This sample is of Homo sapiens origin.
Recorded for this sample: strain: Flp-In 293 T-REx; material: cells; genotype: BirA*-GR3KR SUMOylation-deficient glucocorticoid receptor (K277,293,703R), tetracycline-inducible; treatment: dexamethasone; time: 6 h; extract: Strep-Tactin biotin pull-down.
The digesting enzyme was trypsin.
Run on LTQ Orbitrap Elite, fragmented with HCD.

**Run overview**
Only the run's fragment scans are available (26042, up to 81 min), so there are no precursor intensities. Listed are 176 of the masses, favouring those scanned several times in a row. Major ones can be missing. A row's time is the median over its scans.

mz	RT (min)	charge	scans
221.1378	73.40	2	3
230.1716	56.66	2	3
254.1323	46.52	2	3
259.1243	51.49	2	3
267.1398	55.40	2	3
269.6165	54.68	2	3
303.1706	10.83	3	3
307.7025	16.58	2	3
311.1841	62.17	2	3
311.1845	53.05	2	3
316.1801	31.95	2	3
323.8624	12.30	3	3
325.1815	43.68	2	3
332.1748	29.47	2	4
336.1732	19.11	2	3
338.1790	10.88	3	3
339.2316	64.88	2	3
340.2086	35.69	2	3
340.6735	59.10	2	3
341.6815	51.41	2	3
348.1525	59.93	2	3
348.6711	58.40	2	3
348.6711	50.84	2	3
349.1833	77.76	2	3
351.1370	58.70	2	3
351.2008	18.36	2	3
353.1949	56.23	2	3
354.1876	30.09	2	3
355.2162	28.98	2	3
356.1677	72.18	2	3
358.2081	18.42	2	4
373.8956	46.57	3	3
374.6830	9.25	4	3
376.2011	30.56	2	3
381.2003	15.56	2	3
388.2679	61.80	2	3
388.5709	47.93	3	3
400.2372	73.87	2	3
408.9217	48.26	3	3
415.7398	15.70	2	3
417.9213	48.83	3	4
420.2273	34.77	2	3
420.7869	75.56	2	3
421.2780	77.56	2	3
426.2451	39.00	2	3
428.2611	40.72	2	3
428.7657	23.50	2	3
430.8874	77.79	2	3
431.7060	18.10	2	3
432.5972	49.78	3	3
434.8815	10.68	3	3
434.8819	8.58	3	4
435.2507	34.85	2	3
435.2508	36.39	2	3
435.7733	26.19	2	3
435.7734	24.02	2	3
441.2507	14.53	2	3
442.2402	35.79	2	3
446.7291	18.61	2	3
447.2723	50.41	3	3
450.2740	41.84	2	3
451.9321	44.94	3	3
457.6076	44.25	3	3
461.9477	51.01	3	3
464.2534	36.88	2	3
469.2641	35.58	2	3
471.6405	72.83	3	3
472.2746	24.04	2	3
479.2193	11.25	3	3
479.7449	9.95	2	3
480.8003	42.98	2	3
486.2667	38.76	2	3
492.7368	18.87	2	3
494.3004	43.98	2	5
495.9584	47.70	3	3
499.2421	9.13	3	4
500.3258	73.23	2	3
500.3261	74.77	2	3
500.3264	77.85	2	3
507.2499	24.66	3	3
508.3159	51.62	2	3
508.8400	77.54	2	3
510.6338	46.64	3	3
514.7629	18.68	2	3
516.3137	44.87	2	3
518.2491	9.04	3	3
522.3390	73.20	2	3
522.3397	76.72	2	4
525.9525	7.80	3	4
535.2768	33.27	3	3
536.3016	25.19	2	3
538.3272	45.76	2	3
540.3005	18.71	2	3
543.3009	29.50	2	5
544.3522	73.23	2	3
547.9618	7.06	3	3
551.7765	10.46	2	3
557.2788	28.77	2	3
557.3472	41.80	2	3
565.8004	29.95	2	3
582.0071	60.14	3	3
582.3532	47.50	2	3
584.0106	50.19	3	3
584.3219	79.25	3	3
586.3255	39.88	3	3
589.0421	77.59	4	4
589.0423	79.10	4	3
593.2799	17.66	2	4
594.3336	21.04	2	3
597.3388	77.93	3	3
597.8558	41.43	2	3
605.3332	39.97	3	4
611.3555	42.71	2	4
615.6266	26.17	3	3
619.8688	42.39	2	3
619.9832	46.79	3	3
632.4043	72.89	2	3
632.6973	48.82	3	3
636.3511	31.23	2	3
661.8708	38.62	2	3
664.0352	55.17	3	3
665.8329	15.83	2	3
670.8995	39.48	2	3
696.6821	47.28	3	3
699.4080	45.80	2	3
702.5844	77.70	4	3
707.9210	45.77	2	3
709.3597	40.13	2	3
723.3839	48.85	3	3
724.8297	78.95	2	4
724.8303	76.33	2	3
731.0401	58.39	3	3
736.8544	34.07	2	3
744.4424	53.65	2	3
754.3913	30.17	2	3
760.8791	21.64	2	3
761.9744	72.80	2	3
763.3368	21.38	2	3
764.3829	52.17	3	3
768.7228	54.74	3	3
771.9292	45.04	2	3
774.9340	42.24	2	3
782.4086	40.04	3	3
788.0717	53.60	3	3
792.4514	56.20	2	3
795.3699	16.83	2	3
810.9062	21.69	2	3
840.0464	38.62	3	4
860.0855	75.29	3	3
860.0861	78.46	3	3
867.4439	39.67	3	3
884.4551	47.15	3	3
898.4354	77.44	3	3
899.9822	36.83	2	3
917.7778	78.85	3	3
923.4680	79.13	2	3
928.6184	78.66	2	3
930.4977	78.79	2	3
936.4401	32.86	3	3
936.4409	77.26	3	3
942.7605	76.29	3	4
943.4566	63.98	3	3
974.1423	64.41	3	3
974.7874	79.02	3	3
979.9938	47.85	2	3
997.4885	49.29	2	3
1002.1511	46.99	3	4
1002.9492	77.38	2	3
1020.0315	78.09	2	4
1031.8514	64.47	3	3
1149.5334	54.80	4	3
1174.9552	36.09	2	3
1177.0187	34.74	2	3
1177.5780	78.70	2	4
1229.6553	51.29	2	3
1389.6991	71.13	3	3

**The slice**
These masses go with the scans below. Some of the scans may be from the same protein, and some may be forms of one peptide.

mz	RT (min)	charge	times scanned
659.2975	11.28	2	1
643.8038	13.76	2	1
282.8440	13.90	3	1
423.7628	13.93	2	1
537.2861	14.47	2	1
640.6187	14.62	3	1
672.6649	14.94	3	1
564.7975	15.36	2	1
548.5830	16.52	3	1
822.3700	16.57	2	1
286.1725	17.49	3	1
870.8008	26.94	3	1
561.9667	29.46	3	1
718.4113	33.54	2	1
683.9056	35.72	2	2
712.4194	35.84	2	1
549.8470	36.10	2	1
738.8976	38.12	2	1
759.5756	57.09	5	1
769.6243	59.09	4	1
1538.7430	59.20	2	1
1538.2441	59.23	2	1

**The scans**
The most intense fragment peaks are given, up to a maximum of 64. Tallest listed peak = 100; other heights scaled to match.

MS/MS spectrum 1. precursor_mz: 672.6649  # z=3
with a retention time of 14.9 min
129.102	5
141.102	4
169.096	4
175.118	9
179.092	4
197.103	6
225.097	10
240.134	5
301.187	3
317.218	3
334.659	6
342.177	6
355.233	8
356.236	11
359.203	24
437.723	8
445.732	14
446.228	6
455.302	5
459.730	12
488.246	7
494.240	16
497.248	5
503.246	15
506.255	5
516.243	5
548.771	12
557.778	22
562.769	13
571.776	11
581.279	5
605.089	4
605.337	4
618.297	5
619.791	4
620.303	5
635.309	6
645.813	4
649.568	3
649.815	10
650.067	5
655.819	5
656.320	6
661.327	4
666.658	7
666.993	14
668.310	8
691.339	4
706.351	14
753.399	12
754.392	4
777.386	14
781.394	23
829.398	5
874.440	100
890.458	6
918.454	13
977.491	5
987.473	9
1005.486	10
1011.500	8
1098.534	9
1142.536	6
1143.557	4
Interpretation: RAESHSLHSHPAAFEPSR
Confidence in the match: near certain
Source protein: Genetic suppressor element 1 (GSE1, Q14687)
Annotation:
m/z 141.102: internal PA-28
m/z 169.096: internal PA
m/z 175.118: y1
m/z 197.103: internal SH-28
m/z 225.097: internal SH
m/z 240.134: internal PAA
m/z 334.659: b6^2+
m/z 342.177: y3-17
m/z 359.203: y3
m/z 437.723: y8^2+
m/z 459.730: b8^2+
m/z 488.246: y4
m/z 494.240: b9-18^2+
m/z 497.248: y9-18^2+
m/z 503.246: b9^2+
m/z 506.255: y9^2+
m/z 516.243: internal PAAFE
m/z 562.769: b10-18^2+
m/z 571.776: b10^2+
m/z 581.279: b5
m/z 618.297: y11^2+
m/z 620.303: b11^2+
m/z 635.309: y5
m/z 655.819: b12^2+
m/z 656.320: b12^2+ isotope
m/z 666.658: prec-18^3+
m/z 666.993: prec-17^3+
m/z 668.310: b6
m/z 691.339: b13^2+
m/z 706.351: y6
m/z 753.399: a7
m/z 777.386: y7
m/z 781.394: b7
m/z 829.398: b15^2+
m/z 874.440: y8
m/z 890.458: a8
m/z 918.454: b8
m/z 977.491: a9
m/z 987.473: b9-18
m/z 1005.486: b9
m/z 1011.500: y9
m/z 1098.534: y10
m/z 1142.536: b10

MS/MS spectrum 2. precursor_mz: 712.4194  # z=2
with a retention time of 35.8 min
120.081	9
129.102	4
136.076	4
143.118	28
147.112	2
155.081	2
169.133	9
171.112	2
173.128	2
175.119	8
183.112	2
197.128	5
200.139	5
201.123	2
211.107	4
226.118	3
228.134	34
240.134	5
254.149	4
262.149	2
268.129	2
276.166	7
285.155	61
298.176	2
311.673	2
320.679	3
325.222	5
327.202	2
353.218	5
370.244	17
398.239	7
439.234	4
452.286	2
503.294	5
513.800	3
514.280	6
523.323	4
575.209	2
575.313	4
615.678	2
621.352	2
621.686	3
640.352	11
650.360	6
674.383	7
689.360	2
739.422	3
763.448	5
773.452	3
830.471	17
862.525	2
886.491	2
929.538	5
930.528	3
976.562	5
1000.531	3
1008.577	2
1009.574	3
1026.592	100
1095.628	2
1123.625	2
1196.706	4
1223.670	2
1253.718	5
Interpretation: (cam)-LGGIPVGVVAVETR
Confidence in the match: very likely
Source protein: Acetyl-CoA carboxylase 1 (ACACA, Q13085)
Annotation:
m/z 143.118: a1
m/z 169.133: internal PV-28
m/z 171.112: b1
m/z 175.119: y1
m/z 197.128: internal PV
m/z 200.139: a2
m/z 228.134: b2
m/z 254.149: internal PVG
m/z 276.166: y2
m/z 285.155: b3
m/z 327.202: internal GVVA
m/z 353.218: internal PVGV
m/z 370.244: a4
m/z 398.239: b4
m/z 452.286: internal PVGVV
m/z 513.800: y10^2+
m/z 523.323: internal PVGVVA
m/z 575.313: y5
m/z 674.383: y6
m/z 773.452: y7
m/z 830.471: y8
m/z 929.538: y9
m/z 1008.577: y10-18
m/z 1009.574: y10-17
m/z 1026.592: y10
m/z 1196.706: y12
m/z 1253.718: y13

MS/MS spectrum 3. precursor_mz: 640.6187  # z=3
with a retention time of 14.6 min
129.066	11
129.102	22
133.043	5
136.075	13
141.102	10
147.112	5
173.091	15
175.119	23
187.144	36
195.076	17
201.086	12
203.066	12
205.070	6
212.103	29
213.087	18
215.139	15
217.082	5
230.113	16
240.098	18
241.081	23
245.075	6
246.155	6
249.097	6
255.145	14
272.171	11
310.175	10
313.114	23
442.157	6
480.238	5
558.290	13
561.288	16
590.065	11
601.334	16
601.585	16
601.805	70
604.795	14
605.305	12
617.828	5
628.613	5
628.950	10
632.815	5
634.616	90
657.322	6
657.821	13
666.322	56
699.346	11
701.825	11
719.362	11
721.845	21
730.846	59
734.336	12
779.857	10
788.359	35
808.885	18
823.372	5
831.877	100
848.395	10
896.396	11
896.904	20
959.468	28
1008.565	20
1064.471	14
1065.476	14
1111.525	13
Interpretation: QESDEESRPQNANYPR
Confidence in the match: near certain
Source protein: Transcription intermediary factor 1-alpha (TRIM24, O15164)
Annotation:
m/z 136.075: Imm-Y
m/z 175.119: y1
m/z 203.066: internal SD
m/z 217.082: internal ES
m/z 230.113: a2
m/z 240.098: b2-18
m/z 241.081: b2-17
m/z 245.075: internal DE
m/z 255.145: y2-17
m/z 272.171: y2
m/z 442.157: b4-18
m/z 480.238: y8^2+
m/z 558.290: y9^2+
m/z 601.805: y10^2+
m/z 634.616: prec-18^3+
m/z 657.322: y11-18^2+
m/z 666.322: y11^2+
m/z 721.845: y12-18^2+
m/z 730.846: y12^2+
m/z 788.359: y13^2+
m/z 831.877: y14^2+
m/z 896.396: y15^2+
m/z 896.904: y15^2+ isotope
m/z 959.468: y8

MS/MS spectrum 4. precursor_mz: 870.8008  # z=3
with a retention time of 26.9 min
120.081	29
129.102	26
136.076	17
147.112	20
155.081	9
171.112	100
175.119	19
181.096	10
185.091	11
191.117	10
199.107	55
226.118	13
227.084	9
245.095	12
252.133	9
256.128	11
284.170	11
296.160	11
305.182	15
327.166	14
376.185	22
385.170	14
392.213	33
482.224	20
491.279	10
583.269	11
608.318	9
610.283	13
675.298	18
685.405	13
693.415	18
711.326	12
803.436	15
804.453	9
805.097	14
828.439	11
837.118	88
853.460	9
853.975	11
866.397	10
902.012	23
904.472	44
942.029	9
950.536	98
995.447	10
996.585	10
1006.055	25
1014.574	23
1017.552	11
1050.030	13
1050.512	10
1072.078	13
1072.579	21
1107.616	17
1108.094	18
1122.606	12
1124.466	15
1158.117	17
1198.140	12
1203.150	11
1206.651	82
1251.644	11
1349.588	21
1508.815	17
Interpretation: TPPTADQPPPRPAAPVLPTNTVSSAK
Confidence in the match: near certain
Source protein: Myocardin-related transcription factor B (MRTFB, Q9ULH7)
Annotation:
m/z 129.102: y1-18
m/z 147.112: y1
m/z 171.112: a2
m/z 181.096: b2-18
m/z 199.107: b2
m/z 226.118: internal QP
m/z 296.160: b3
m/z 305.182: y3
m/z 385.170: internal PTAD
m/z 392.213: y4
m/z 482.224: internal PPTAD
m/z 491.279: y5
m/z 583.269: b6
m/z 610.283: internal PPTADQ
m/z 711.326: b7
m/z 837.118: y25^3+
m/z 853.975: b17^2+
m/z 902.012: y18^2+
m/z 904.472: y9
m/z 942.029: y19-17^2+
m/z 950.536: y19^2+
m/z 1006.055: y20-17^2+
m/z 1014.574: y20^2+
m/z 1017.552: y10
m/z 1072.078: y21^2+
m/z 1072.579: y21^2+ isotope
m/z 1158.117: y23^2+
m/z 1198.140: y24-17^2+
m/z 1206.651: y24^2+

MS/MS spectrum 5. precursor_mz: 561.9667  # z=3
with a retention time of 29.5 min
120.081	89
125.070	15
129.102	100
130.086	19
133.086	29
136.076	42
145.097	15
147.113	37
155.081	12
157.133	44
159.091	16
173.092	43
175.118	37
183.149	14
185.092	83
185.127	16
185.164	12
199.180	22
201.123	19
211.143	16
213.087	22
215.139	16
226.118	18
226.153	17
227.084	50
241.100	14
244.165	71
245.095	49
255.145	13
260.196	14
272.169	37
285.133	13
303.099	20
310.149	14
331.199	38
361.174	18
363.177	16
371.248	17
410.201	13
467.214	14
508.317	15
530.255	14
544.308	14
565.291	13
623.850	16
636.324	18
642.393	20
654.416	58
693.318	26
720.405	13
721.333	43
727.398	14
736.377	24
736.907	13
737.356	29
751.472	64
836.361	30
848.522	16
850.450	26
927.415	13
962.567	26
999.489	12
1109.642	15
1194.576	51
Interpretation: DPPQHFGGPPPLISPK
Confidence in the match: near certain
Source protein: Genetic suppressor element 1 (GSE1, Q14687)
Annotation:
m/z 120.081: Imm-F
m/z 129.102: y1-18
m/z 130.086: y1-17
m/z 147.113: y1
m/z 185.092: a2
m/z 213.087: b2
m/z 226.153: y2-18
m/z 244.165: y2
m/z 331.199: y3
m/z 363.177: internal PQH
m/z 467.214: b9^2+
m/z 623.850: y12^2+
m/z 654.416: y6
m/z 727.398: y14-18^2+
m/z 751.472: y7
m/z 836.361: b8
m/z 848.522: y8
m/z 962.567: y10
m/z 1109.642: y11

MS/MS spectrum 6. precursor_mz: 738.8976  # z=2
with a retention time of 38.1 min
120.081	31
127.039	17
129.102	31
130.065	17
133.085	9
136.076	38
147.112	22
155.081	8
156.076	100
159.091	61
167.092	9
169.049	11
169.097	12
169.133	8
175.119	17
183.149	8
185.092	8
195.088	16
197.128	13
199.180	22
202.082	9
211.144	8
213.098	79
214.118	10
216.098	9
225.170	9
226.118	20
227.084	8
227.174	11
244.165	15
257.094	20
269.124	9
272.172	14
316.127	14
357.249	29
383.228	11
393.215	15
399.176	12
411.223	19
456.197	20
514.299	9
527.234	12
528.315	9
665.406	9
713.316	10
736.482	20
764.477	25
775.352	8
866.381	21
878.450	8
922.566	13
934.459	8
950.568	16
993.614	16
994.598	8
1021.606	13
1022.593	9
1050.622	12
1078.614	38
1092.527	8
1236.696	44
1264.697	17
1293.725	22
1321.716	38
Interpretation: RIPVQAVWAGWGH
Confidence in the match: near certain
Source protein: Acetyl-CoA carboxylase 1 (ACACA, Q13085) (or a close relative)
Annotation:
m/z 156.076: y1
m/z 159.091: Imm-W
m/z 195.088: y2-18
m/z 213.098: y2
m/z 399.176: y3
m/z 456.197: y4
m/z 527.234: y5
m/z 665.406: b6
m/z 713.316: y6
m/z 736.482: a7
m/z 764.477: b7
m/z 922.566: a8
m/z 950.568: b8
m/z 1021.606: b9
m/z 1050.622: a10
m/z 1078.614: b10
m/z 1236.696: a11
m/z 1264.697: b11
m/z 1293.725: a12
m/z 1321.716: b12

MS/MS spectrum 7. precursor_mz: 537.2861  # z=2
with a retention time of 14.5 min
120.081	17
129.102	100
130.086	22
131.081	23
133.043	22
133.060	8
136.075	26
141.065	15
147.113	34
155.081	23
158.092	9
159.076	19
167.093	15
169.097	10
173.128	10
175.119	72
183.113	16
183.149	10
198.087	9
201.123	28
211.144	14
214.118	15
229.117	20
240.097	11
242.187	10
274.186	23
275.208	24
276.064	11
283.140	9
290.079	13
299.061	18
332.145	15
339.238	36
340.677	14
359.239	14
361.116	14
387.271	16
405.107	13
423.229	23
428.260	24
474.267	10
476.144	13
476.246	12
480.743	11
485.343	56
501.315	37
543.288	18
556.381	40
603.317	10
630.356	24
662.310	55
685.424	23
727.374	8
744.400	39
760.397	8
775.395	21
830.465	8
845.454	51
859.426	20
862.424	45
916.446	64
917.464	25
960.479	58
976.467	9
Interpretation: IDC(cam)EAPLKK
Confidence in the match: near certain
Source protein: Zinc finger protein neuro-d4 (DPF1, Q92782)
Annotation:
m/z 129.102: y1-18
m/z 130.086: y1-17
m/z 133.043: Imm-C(cam)
m/z 147.113: y1
m/z 201.123: a2
m/z 229.117: b2
m/z 275.208: y2
m/z 339.238: internal PLK
m/z 361.116: internal C(cam)EA
m/z 405.107: internal DC(cam)E
m/z 423.229: y7^2+
m/z 476.144: internal DC(cam)EA
m/z 480.743: y8^2+
m/z 485.343: y4
m/z 556.381: y5
m/z 685.424: y6
m/z 845.454: y7
m/z 960.479: y8
Further peaks fit a co-eluting peptide: GTGDNENLVR/2 at m/z 537.76, with b2 159.076, y1 175.119, y2 274.186, y3 387.271, y4 501.315, y5 630.356, y6 744.400, y7 859.426, y8 916.446

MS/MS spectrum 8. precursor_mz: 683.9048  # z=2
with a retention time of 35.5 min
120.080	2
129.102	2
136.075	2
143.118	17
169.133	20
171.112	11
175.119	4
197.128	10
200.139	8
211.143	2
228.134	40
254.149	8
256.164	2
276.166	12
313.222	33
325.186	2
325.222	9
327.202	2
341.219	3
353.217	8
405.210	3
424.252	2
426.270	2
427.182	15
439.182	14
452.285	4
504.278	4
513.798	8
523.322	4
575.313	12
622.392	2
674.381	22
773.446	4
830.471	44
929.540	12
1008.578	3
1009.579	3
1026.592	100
Relative to scan 2, this peptide measures about 57.03 Da lighter. Shared peaks include that scan's y2, y5, y6, y7, y8, y9, y10 and y10^2+. Moved by the same mass: scan 2's b4 to 341.219.
Interpretation: LGGIPVGVVAVETR
Confidence in the match: near certain
Source protein: Acetyl-CoA carboxylase 1 (ACACA, Q13085)
Annotation:
m/z 143.118: a2
m/z 169.133: internal PV-28
m/z 171.112: b2
m/z 175.119: y1
m/z 197.128: internal PV
m/z 200.139: a3
m/z 211.143: internal IP
m/z 228.134: b3
m/z 254.149: internal PVG
m/z 256.164: internal VGV
m/z 276.166: y2
m/z 313.222: a4
m/z 325.186: internal GGIP
m/z 327.202: internal GVVA
m/z 341.219: b4
m/z 353.217: internal PVGV
m/z 405.210: y3
m/z 452.285: internal PVGVV
m/z 504.278: y4
m/z 513.798: y10^2+
m/z 523.322: internal PVGVVA
m/z 575.313: y5
m/z 674.381: y6
m/z 773.446: y7
m/z 830.471: y8
m/z 929.540: y9
m/z 1008.578: y10-18
m/z 1026.592: y10

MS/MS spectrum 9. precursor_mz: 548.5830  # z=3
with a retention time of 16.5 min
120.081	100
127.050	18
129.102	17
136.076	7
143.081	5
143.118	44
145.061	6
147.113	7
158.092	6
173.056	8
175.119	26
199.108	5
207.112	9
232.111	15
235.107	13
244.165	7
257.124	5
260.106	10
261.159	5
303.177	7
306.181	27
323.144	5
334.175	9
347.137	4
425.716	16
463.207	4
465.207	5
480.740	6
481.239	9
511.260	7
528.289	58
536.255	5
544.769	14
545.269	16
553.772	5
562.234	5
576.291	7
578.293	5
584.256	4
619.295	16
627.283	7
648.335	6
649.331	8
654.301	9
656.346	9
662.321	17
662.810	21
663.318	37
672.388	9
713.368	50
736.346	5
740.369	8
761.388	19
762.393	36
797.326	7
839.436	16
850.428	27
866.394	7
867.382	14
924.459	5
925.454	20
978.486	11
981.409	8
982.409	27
Interpretation: GDFSMQQHGQPQQR
Confidence in the match: near certain
Source protein: Chromodomain-helicase-DNA-binding protein 7 (CHD7, Q9P2D1)
Annotation:
m/z 120.081: Imm-F
m/z 145.061: a2
m/z 158.092: y1-17
m/z 173.056: b2
m/z 175.119: y1
m/z 207.112: internal FS-28
m/z 232.111: internal MQ-28
m/z 235.107: internal FS
m/z 257.124: internal QQ
m/z 260.106: internal MQ
m/z 303.177: y2
m/z 323.144: internal QHG
m/z 347.137: internal SMQ
m/z 425.716: y7^2+
m/z 511.260: y4-17
m/z 528.289: y4
m/z 553.772: y9^2+
m/z 619.295: y10^2+
m/z 654.301: y11-17^2+
m/z 656.346: y5
m/z 662.810: y11^2+
m/z 713.368: y6
m/z 736.346: y12^2+
m/z 850.428: y7
m/z 978.486: y8

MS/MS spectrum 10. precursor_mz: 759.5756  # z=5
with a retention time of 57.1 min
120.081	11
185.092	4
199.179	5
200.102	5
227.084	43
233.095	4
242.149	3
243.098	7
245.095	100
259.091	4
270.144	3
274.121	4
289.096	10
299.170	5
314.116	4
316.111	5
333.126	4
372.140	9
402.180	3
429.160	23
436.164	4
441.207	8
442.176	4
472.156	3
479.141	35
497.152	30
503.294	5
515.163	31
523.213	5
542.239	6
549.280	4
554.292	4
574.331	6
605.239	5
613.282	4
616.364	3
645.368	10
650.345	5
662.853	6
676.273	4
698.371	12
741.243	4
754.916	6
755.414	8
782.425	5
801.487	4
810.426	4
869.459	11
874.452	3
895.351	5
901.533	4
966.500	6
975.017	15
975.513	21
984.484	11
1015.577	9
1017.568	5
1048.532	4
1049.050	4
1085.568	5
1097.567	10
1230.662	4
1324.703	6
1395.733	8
Interpretation: EMAQYASNITSVLC(cam)QFPSQQIANILDSHAATLNR as its M+2 isotope
Confidence in the match: very likely
Source protein: Acetyl-CoA carboxylase 1 (ACACA, Q13085)
Annotation:
m/z 120.081: Imm-F
m/z 233.095: a2
m/z 299.170: internal IAN
m/z 314.116: b3-18
m/z 402.180: internal LC(cam)Q
m/z 436.164: internal C(cam)QF
m/z 441.207: internal PSQQ
m/z 442.176: b4-18
m/z 503.294: y4
m/z 554.292: internal PSQQI
m/z 574.331: y5
m/z 605.239: b5-18
m/z 645.368: y6
m/z 650.345: y18^3+
m/z 662.853: y12^2+
m/z 676.273: b6-18
m/z 698.371: y13^2+
m/z 754.916: y14^2+
m/z 755.414: y14^2+ isotope
m/z 782.425: y7
m/z 810.426: y15-17^2+
m/z 869.459: y8
m/z 874.452: y16-17^2+
m/z 966.500: y26^3+
m/z 975.017: y18^2+
m/z 975.513: y18^2+ isotope
m/z 984.484: y9
m/z 1097.567: y10
m/z 1324.703: y12
m/z 1395.733: y13

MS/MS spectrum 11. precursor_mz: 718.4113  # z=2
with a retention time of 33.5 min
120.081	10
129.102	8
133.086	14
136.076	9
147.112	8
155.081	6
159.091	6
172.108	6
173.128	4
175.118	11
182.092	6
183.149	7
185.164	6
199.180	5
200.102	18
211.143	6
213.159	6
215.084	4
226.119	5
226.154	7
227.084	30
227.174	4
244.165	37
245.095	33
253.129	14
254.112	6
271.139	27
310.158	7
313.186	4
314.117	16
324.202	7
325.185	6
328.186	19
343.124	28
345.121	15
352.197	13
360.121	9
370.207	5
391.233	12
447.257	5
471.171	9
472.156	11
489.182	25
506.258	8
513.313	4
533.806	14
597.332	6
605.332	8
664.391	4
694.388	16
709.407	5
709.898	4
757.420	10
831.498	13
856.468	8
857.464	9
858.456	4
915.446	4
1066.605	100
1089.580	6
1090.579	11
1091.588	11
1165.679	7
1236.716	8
Interpretation: QAAVPLVK(bio)VER
Confidence in the match: very likely
Source protein: Genetic suppressor element 1 (GSE1, Q14687)
Annotation:
m/z 172.108: a2
m/z 175.118: y1
m/z 182.092: b2-18
m/z 200.102: b2
m/z 253.129: b3-18
m/z 254.112: b3-17
m/z 271.139: b3
m/z 352.197: b4-18
m/z 370.207: b4
m/z 533.806: y7^2+
m/z 709.407: prec-18^2+
m/z 709.898: prec-17^2+
m/z 856.468: y5
m/z 1066.605: y7
m/z 1165.679: y8
m/z 1236.716: y9

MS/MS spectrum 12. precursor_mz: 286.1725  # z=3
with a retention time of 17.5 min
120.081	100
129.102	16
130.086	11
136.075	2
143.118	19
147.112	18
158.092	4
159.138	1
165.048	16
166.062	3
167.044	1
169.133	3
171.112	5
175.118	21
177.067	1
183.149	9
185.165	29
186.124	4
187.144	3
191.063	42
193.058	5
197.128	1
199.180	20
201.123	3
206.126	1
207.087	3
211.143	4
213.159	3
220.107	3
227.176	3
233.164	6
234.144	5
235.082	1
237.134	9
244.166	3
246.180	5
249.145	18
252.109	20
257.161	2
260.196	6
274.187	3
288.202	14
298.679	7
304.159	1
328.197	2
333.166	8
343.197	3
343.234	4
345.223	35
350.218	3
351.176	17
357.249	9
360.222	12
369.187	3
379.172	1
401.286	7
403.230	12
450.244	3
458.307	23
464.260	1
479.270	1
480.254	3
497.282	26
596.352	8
Interpretation: FLVHNVK
Confidence in the match: near certain
Source protein: Large ribosomal subunit protein eL32 (RPL32, P62910)
Annotation:
m/z 120.081: Imm-F
m/z 129.102: y1-18
m/z 130.086: y1-17
m/z 147.112: y1
m/z 233.164: a2
m/z 246.180: y2
m/z 249.145: b4^2+
m/z 298.679: y5^2+
m/z 343.197: y3-17
m/z 350.218: internal LVH
m/z 351.176: internal VHN
m/z 360.222: b3
m/z 450.244: internal VHNV
m/z 464.260: internal LVHN
m/z 479.270: b4-18
m/z 480.254: y4-17
m/z 497.282: b4
m/z 596.352: y5

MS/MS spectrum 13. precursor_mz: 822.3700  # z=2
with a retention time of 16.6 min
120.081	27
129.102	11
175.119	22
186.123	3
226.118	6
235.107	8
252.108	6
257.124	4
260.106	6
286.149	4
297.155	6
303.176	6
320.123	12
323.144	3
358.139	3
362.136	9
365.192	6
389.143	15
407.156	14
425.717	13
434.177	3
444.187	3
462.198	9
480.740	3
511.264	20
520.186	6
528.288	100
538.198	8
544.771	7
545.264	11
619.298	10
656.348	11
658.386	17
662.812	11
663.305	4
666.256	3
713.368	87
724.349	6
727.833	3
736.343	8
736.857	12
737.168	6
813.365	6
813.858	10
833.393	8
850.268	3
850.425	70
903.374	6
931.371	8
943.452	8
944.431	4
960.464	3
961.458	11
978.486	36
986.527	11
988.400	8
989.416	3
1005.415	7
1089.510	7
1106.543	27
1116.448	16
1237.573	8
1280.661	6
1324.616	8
Same neutral mass as scan 9, in a different charge state and at about the same time. Shared peaks include that scan's y5, y6, y7, y7^2+, y8, y10^2+, y11^2+ and y12^2+.
Interpretation: GDFSMQQHGQPQQR
Confidence in the match: near certain
Source protein: Chromodomain-helicase-DNA-binding protein 7 (CHD7, Q9P2D1)
Annotation:
m/z 120.081: Imm-F
m/z 175.119: y1
m/z 226.118: internal QP
m/z 235.107: internal FS
m/z 257.124: internal QQ
m/z 260.106: internal MQ
m/z 286.149: y2-17
m/z 303.176: y2
m/z 320.123: b3
m/z 323.144: internal QHG
m/z 389.143: b4-18
m/z 407.156: b4
m/z 425.717: y7^2+
m/z 511.264: y4-17
m/z 520.186: b5-18
m/z 528.288: y4
m/z 538.198: b5
m/z 545.264: y9-17^2+
m/z 619.298: y10^2+
m/z 656.348: y5
m/z 662.812: y11^2+
m/z 666.256: b6
m/z 713.368: y6
m/z 727.833: y12-17^2+
m/z 736.343: y12^2+
m/z 813.365: prec-18^2+
m/z 813.858: prec-17^2+
m/z 833.393: y7-17
m/z 850.425: y7
m/z 903.374: a8
m/z 931.371: b8
m/z 961.458: y8-17
m/z 978.486: y8
m/z 988.400: b9
m/z 1089.510: y9-17
m/z 1106.543: y9
m/z 1116.448: b10
m/z 1237.573: y10
m/z 1324.616: y11

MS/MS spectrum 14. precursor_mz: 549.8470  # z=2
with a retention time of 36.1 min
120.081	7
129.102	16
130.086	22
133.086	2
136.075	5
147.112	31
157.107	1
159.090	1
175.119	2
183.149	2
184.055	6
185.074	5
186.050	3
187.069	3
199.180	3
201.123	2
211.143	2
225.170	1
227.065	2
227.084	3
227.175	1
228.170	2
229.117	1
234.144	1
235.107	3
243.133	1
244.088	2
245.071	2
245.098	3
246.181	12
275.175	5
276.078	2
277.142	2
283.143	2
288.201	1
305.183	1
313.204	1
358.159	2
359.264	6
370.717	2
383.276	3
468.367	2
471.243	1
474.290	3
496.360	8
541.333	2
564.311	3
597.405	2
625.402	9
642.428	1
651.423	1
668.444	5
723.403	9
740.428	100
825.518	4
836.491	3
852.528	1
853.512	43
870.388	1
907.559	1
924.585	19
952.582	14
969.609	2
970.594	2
Interpretation: RLLLEDLVK
Confidence in the match: near certain
Source protein: Acetyl-CoA carboxylase 1 (ACACA, Q13085)
Annotation:
m/z 129.102: y1-18
m/z 130.086: y1-17
m/z 147.112: y1
m/z 199.180: internal LL-28
m/z 201.123: internal DL-28
m/z 227.175: internal LL
m/z 228.170: y2-18
m/z 229.117: internal DL
m/z 243.133: internal LE
m/z 246.181: y2
m/z 313.204: b5^2+
m/z 358.159: internal LED
m/z 359.264: y3
m/z 370.717: b6^2+
m/z 383.276: b3
m/z 468.367: a4
m/z 471.243: internal LLED
m/z 474.290: y4
m/z 496.360: b4
m/z 541.333: prec-17^2+
m/z 597.405: a5
m/z 625.402: b5
m/z 723.403: b6-17
m/z 740.428: b6
m/z 825.518: a7
m/z 836.491: b7-17
m/z 853.512: b7
m/z 924.585: a8
m/z 952.582: b8

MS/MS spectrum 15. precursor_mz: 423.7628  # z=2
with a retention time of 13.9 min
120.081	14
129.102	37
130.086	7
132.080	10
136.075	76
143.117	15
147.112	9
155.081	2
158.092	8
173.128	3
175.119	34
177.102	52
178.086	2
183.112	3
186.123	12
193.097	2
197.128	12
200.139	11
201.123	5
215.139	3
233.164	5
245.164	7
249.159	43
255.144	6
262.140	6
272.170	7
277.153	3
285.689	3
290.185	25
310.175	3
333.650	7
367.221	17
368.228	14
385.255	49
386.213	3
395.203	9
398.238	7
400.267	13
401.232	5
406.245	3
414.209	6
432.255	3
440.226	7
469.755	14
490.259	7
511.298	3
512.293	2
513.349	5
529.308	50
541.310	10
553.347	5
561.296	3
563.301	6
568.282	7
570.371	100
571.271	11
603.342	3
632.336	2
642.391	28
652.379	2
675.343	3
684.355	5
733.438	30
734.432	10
Interpretation: LYGKPIR
Confidence in the match: very likely
Source protein: Splicing factor 3B subunit 4 (SF3B4, Q15427)
Annotation:
m/z 136.075: Imm-Y
m/z 158.092: y1-17
m/z 175.119: y1
m/z 186.123: internal GK
m/z 249.159: a2
m/z 277.153: b2
m/z 285.689: y5^2+
m/z 367.221: y6^2+
m/z 368.228: y3-17
m/z 385.255: y3
m/z 513.349: y4
m/z 541.310: b5-18
m/z 553.347: y5-17
m/z 570.371: y5
m/z 733.438: y6

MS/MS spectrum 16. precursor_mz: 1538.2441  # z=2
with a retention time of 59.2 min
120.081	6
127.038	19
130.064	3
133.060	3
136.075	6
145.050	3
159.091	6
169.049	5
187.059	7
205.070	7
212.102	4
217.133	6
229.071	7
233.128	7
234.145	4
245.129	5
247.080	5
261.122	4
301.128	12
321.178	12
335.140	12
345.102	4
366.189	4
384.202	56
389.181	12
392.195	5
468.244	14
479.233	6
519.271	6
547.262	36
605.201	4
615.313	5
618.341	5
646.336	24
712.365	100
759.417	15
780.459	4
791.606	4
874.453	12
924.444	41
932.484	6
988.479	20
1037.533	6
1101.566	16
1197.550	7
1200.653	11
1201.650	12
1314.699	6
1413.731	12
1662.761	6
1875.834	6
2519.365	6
Interpretation: VFHYVLDNLVNVMNGYC(cam)LPDPFFSSK
Confidence in the match: near certain
Source protein: Acetyl-CoA carboxylase 1 (ACACA, Q13085)
Annotation:
m/z 120.081: Imm-F
m/z 136.075: Imm-Y
m/z 217.133: internal PF-28
m/z 234.145: y2
m/z 245.129: internal PF
m/z 301.128: internal HY
m/z 321.178: y3
m/z 366.189: b3-18
m/z 384.202: b3
m/z 392.195: internal PFF
m/z 468.244: y4
m/z 519.271: a4
m/z 547.262: b4
m/z 615.313: y5
m/z 618.341: a5
m/z 646.336: b5
m/z 712.365: y6
m/z 759.417: b6
m/z 874.453: b7
m/z 924.444: y8
m/z 988.479: b8
m/z 1037.533: y9
m/z 1101.566: b9
m/z 1197.550: y10
m/z 1200.653: b10
m/z 1201.650: b10 isotope
m/z 1314.699: b11
m/z 1413.731: b12
m/z 1662.761: y14
m/z 1875.834: y16

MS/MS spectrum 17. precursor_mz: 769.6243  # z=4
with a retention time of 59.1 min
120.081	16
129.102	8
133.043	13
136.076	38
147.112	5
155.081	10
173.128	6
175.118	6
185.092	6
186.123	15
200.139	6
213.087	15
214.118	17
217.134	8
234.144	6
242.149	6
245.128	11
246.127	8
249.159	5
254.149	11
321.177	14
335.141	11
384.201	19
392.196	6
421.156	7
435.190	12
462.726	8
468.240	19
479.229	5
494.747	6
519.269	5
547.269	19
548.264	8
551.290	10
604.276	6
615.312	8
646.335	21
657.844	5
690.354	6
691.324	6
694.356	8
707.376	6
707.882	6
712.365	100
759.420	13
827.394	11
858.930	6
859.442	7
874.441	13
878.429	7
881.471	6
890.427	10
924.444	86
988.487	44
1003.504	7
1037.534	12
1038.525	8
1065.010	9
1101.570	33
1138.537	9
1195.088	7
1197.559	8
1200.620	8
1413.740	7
The same neutral mass as scan 16, at another charge and at about the same time. The peaks in common include that scan's y2, y3, y4, y5, y6, y8, y9 and y10.
Interpretation: VFHYVLDNLVNVMNGYC(cam)LPDPFFSSK
Confidence in the match: near certain
Source protein: Acetyl-CoA carboxylase 1 (ACACA, Q13085)
Annotation:
m/z 120.081: Imm-F
m/z 129.102: y1-18
m/z 133.043: Imm-C(cam)
m/z 136.076: Imm-Y
m/z 147.112: y1
m/z 185.092: internal PD-28
m/z 186.123: internal VN-28
m/z 213.087: internal PD
m/z 214.118: internal VN
m/z 217.134: internal PF-28
m/z 234.144: y2
m/z 245.128: internal PF
m/z 321.177: y3
m/z 384.201: b3
m/z 392.196: internal PFF
m/z 462.726: y8^2+
m/z 468.240: y4
m/z 479.229: internal PFFS
m/z 494.747: b8^2+
m/z 519.269: y9^2+
m/z 547.269: b4
m/z 551.290: b9^2+
m/z 604.276: internal PDPFF
m/z 615.312: y5
m/z 646.335: b5
m/z 657.844: b11^2+
m/z 694.356: y6-18
m/z 707.376: b12^2+
m/z 707.882: b12^2+ isotope
m/z 712.365: y6
m/z 759.420: b6
m/z 827.394: y7
m/z 874.441: b7
m/z 924.444: y8
m/z 988.487: b8
m/z 1037.534: y9
m/z 1101.570: b9
m/z 1197.559: y10
m/z 1413.740: b12

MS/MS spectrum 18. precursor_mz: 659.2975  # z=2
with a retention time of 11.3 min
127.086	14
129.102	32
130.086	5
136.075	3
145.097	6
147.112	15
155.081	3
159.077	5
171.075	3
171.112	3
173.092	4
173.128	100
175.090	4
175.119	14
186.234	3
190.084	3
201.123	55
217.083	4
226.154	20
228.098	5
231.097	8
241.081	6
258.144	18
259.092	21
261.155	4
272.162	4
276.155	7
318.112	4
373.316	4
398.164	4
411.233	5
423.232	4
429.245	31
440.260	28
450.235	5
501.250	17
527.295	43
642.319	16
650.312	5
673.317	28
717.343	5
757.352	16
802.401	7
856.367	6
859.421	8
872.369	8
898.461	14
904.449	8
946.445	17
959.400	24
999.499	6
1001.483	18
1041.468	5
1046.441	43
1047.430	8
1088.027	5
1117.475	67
Interpretation: TVASSDDDSPPAR
Confidence in the match: near certain
Source protein: B-cell CLL/lymphoma 9 protein (BCL9, O00512)
Annotation:
m/z 159.077: internal AS
m/z 171.112: internal VA
m/z 173.128: a2
m/z 175.119: y1
m/z 201.123: b2
m/z 258.144: internal VAS
m/z 272.162: b3
m/z 423.232: y4-17
m/z 440.260: y4
m/z 527.295: y5
m/z 642.319: y6
m/z 757.352: y7
m/z 872.369: y8
m/z 959.400: y9
m/z 1046.441: y10
m/z 1117.475: y11

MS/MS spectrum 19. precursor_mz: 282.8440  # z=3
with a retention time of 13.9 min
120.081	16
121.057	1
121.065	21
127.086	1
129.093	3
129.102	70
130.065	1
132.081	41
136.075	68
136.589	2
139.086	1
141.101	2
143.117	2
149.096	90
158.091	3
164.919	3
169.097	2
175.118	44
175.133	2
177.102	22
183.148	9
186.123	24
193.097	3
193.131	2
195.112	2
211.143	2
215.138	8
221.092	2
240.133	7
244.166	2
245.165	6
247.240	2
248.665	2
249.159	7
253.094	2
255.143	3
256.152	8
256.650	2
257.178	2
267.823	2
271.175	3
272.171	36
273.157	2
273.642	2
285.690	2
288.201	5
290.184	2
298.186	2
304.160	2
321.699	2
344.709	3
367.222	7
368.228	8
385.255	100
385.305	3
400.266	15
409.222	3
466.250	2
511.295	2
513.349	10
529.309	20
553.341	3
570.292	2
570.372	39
The same neutral mass as scan 15, in a different charge state and at about the same time. The peaks in common include scan 15's y1, y3, y4, y5, y5^2+ and y6^2+.
Interpretation: LYGKPIR
Confidence in the match: near certain
Source protein: Splicing factor 3B subunit 4 (SF3B4, Q15427)
Annotation:
m/z 136.075: Imm-Y
m/z 158.091: y1-17
m/z 175.118: y1
m/z 193.131: y3^2+
m/z 248.665: y4-17^2+
m/z 249.159: a2
m/z 257.178: y4^2+
m/z 271.175: y2-17
m/z 285.690: y5^2+
m/z 288.201: y2
m/z 367.222: y6^2+
m/z 368.228: y3-17
m/z 385.255: y3
m/z 513.349: y4
m/z 553.341: y5-17
m/z 570.372: y5

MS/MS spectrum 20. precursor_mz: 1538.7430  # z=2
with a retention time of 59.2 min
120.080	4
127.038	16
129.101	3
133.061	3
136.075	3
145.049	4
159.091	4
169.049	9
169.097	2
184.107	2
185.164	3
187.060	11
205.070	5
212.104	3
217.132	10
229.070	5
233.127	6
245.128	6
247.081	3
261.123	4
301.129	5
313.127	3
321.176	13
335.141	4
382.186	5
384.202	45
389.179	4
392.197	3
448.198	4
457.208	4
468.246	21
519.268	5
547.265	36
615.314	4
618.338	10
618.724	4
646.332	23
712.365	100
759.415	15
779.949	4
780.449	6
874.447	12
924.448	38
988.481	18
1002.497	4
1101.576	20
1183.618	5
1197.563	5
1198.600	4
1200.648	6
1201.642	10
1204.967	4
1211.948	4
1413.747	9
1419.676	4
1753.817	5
Interpretation: unknown
A peptide near this m/z would explain some peaks: VFHYVLDNLVNVMNGYC(cam)LPDPFFSSK/2 at m/z 1538.24, with y3 321.176, b3 384.202, y4 468.246, b4 547.265, y5 615.314, b5 646.332, y6 712.365, b6 759.415, b7 874.447, y8 924.448, b9 1101.576, y10 1197.563, b10 1200.648, b12 1413.747

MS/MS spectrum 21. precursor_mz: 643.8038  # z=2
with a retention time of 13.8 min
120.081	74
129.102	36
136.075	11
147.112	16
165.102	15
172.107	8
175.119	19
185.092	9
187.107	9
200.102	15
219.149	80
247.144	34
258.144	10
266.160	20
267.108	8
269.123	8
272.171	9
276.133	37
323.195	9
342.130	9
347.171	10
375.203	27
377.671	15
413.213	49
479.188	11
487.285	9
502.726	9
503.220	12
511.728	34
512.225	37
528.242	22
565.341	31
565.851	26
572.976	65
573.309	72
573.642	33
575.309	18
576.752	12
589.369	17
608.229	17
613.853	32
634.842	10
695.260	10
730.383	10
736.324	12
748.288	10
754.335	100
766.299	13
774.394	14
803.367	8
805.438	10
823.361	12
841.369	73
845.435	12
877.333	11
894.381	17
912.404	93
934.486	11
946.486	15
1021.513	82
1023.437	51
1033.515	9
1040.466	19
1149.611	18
Interpretation: VFQASPEDHEK
Confidence in the match: near certain
Source protein: Large ribosomal subunit protein uL30m (MRPL30, Q8TCC3)
Annotation:
m/z 120.081: Imm-F
m/z 129.102: y1-18
m/z 147.112: y1
m/z 172.107: internal QA-28
m/z 185.092: internal SP
m/z 200.102: internal QA
m/z 219.149: a2
m/z 247.144: b2
m/z 258.144: y2-18
m/z 267.108: internal HE
m/z 276.133: internal FQ
m/z 342.130: internal PED
m/z 347.171: internal FQA
m/z 375.203: b3
m/z 377.671: y6^2+
m/z 413.213: y3
m/z 479.188: internal PEDH
m/z 511.728: y9-18^2+
m/z 512.225: y9-17^2+
m/z 528.242: y4
m/z 608.229: internal PEDHE
m/z 736.324: y6-18
m/z 754.335: y6
m/z 823.361: y7-18
m/z 841.369: y7
m/z 912.404: y8
m/z 1023.437: y9-17
m/z 1040.466: y9
Further peaks fit a co-eluting peptide: HKSETDTSLIR/2 at m/z 643.84, with y1 175.119, b2 266.160, y5 589.369, y7 805.438, y8 934.486, y9 1021.513, y10 1149.611

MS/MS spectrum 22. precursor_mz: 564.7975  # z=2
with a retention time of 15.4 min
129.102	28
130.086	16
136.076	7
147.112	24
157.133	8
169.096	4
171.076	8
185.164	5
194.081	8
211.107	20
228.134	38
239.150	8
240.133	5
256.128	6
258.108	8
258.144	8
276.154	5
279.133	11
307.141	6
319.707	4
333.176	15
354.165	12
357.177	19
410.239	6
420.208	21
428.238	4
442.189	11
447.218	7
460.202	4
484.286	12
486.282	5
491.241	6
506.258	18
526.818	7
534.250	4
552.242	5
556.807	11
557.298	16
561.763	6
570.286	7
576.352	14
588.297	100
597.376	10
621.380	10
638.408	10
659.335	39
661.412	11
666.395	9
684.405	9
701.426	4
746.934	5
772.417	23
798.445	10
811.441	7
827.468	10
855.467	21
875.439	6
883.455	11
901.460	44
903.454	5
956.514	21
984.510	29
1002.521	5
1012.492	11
Interpretation: VQELAPASGEK
Confidence in the match: near certain
Source protein: Genetic suppressor element 1 (GSE1, Q14687)
Annotation:
m/z 129.102: y1-18
m/z 130.086: y1-17
m/z 147.112: y1
m/z 169.096: internal AP
m/z 211.107: b2-17
m/z 228.134: b2
m/z 240.133: internal APA
m/z 256.128: internal PAS
m/z 258.108: internal QE
m/z 258.144: y2-18
m/z 276.154: y2
m/z 333.176: y3
m/z 357.177: b3
m/z 420.208: y4
m/z 442.189: internal PASGE
m/z 491.241: y5
m/z 506.258: y10-18^2+
m/z 570.286: y6-18
m/z 588.297: y6
m/z 659.335: y7
m/z 772.417: y8
m/z 883.455: y9-18
m/z 901.460: y9
m/z 1012.492: y10-17

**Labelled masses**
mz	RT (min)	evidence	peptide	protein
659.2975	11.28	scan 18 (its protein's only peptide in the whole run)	TVASSDDDSPPAR	BCL9 (rests on one peptide)
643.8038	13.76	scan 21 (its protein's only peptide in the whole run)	VFQASPEDHEK	MRPL30 (rests on one peptide)
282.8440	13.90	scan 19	LYGKPIR	SF3B4
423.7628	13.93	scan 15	LYGKPIR	SF3B4
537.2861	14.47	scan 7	IDC(cam)EAPLKK	DPF1
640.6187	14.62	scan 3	QESDEESRPQNANYPR	TRIM24
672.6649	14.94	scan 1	RAESHSLHSHPAAFEPSR	GSE1
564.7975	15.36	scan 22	VQELAPASGEK	GSE1
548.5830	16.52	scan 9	GDFSMQQHGQPQQR	CHD7
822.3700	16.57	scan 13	GDFSMQQHGQPQQR	CHD7
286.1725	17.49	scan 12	FLVHNVK	RPL32
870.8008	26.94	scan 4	TPPTADQPPPRPAAPVLPTNTVSSAK	MRTFB
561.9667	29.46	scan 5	DPPQHFGGPPPLISPK	GSE1
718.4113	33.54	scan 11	QAAVPLVK(bio)VER	GSE1
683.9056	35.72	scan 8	LGGIPVGVVAVETR	ACACA
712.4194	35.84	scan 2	(cam)-LGGIPVGVVAVETR	ACACA
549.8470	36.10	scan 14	RLLLEDLVK	ACACA
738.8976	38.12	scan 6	RIPVQAVWAGWGH	ACACA (or a close relative)
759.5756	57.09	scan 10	EMAQYASNITSVLC(cam)QFPSQQIANILDSHAATLNR as its M+2 isotope	ACACA
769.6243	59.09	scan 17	VFHYVLDNLVNVMNGYC(cam)LPDPFFSSK	ACACA
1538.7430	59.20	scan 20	unlabelled	-
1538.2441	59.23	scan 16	VFHYVLDNLVNVMNGYC(cam)LPDPFFSSK	ACACA

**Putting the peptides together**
- Scans 1, 5, 11 and 22: 4 peptides of Genetic suppressor element 1 (GSE1, Q14687). These scans cover residues 559-574, 599-627 and 963-973 of its 1217 residues.
- Scans 2, 6, 8, 10, 14, 16 and 17: 5 peptides of Acetyl-CoA carboxylase 1 (ACACA, Q13085). These scans cover residues 199-211, 852-877, 921-954, 1978-1991 and 2221-2229 of its 2346 residues. 1 of the peptides could also come from a close relative.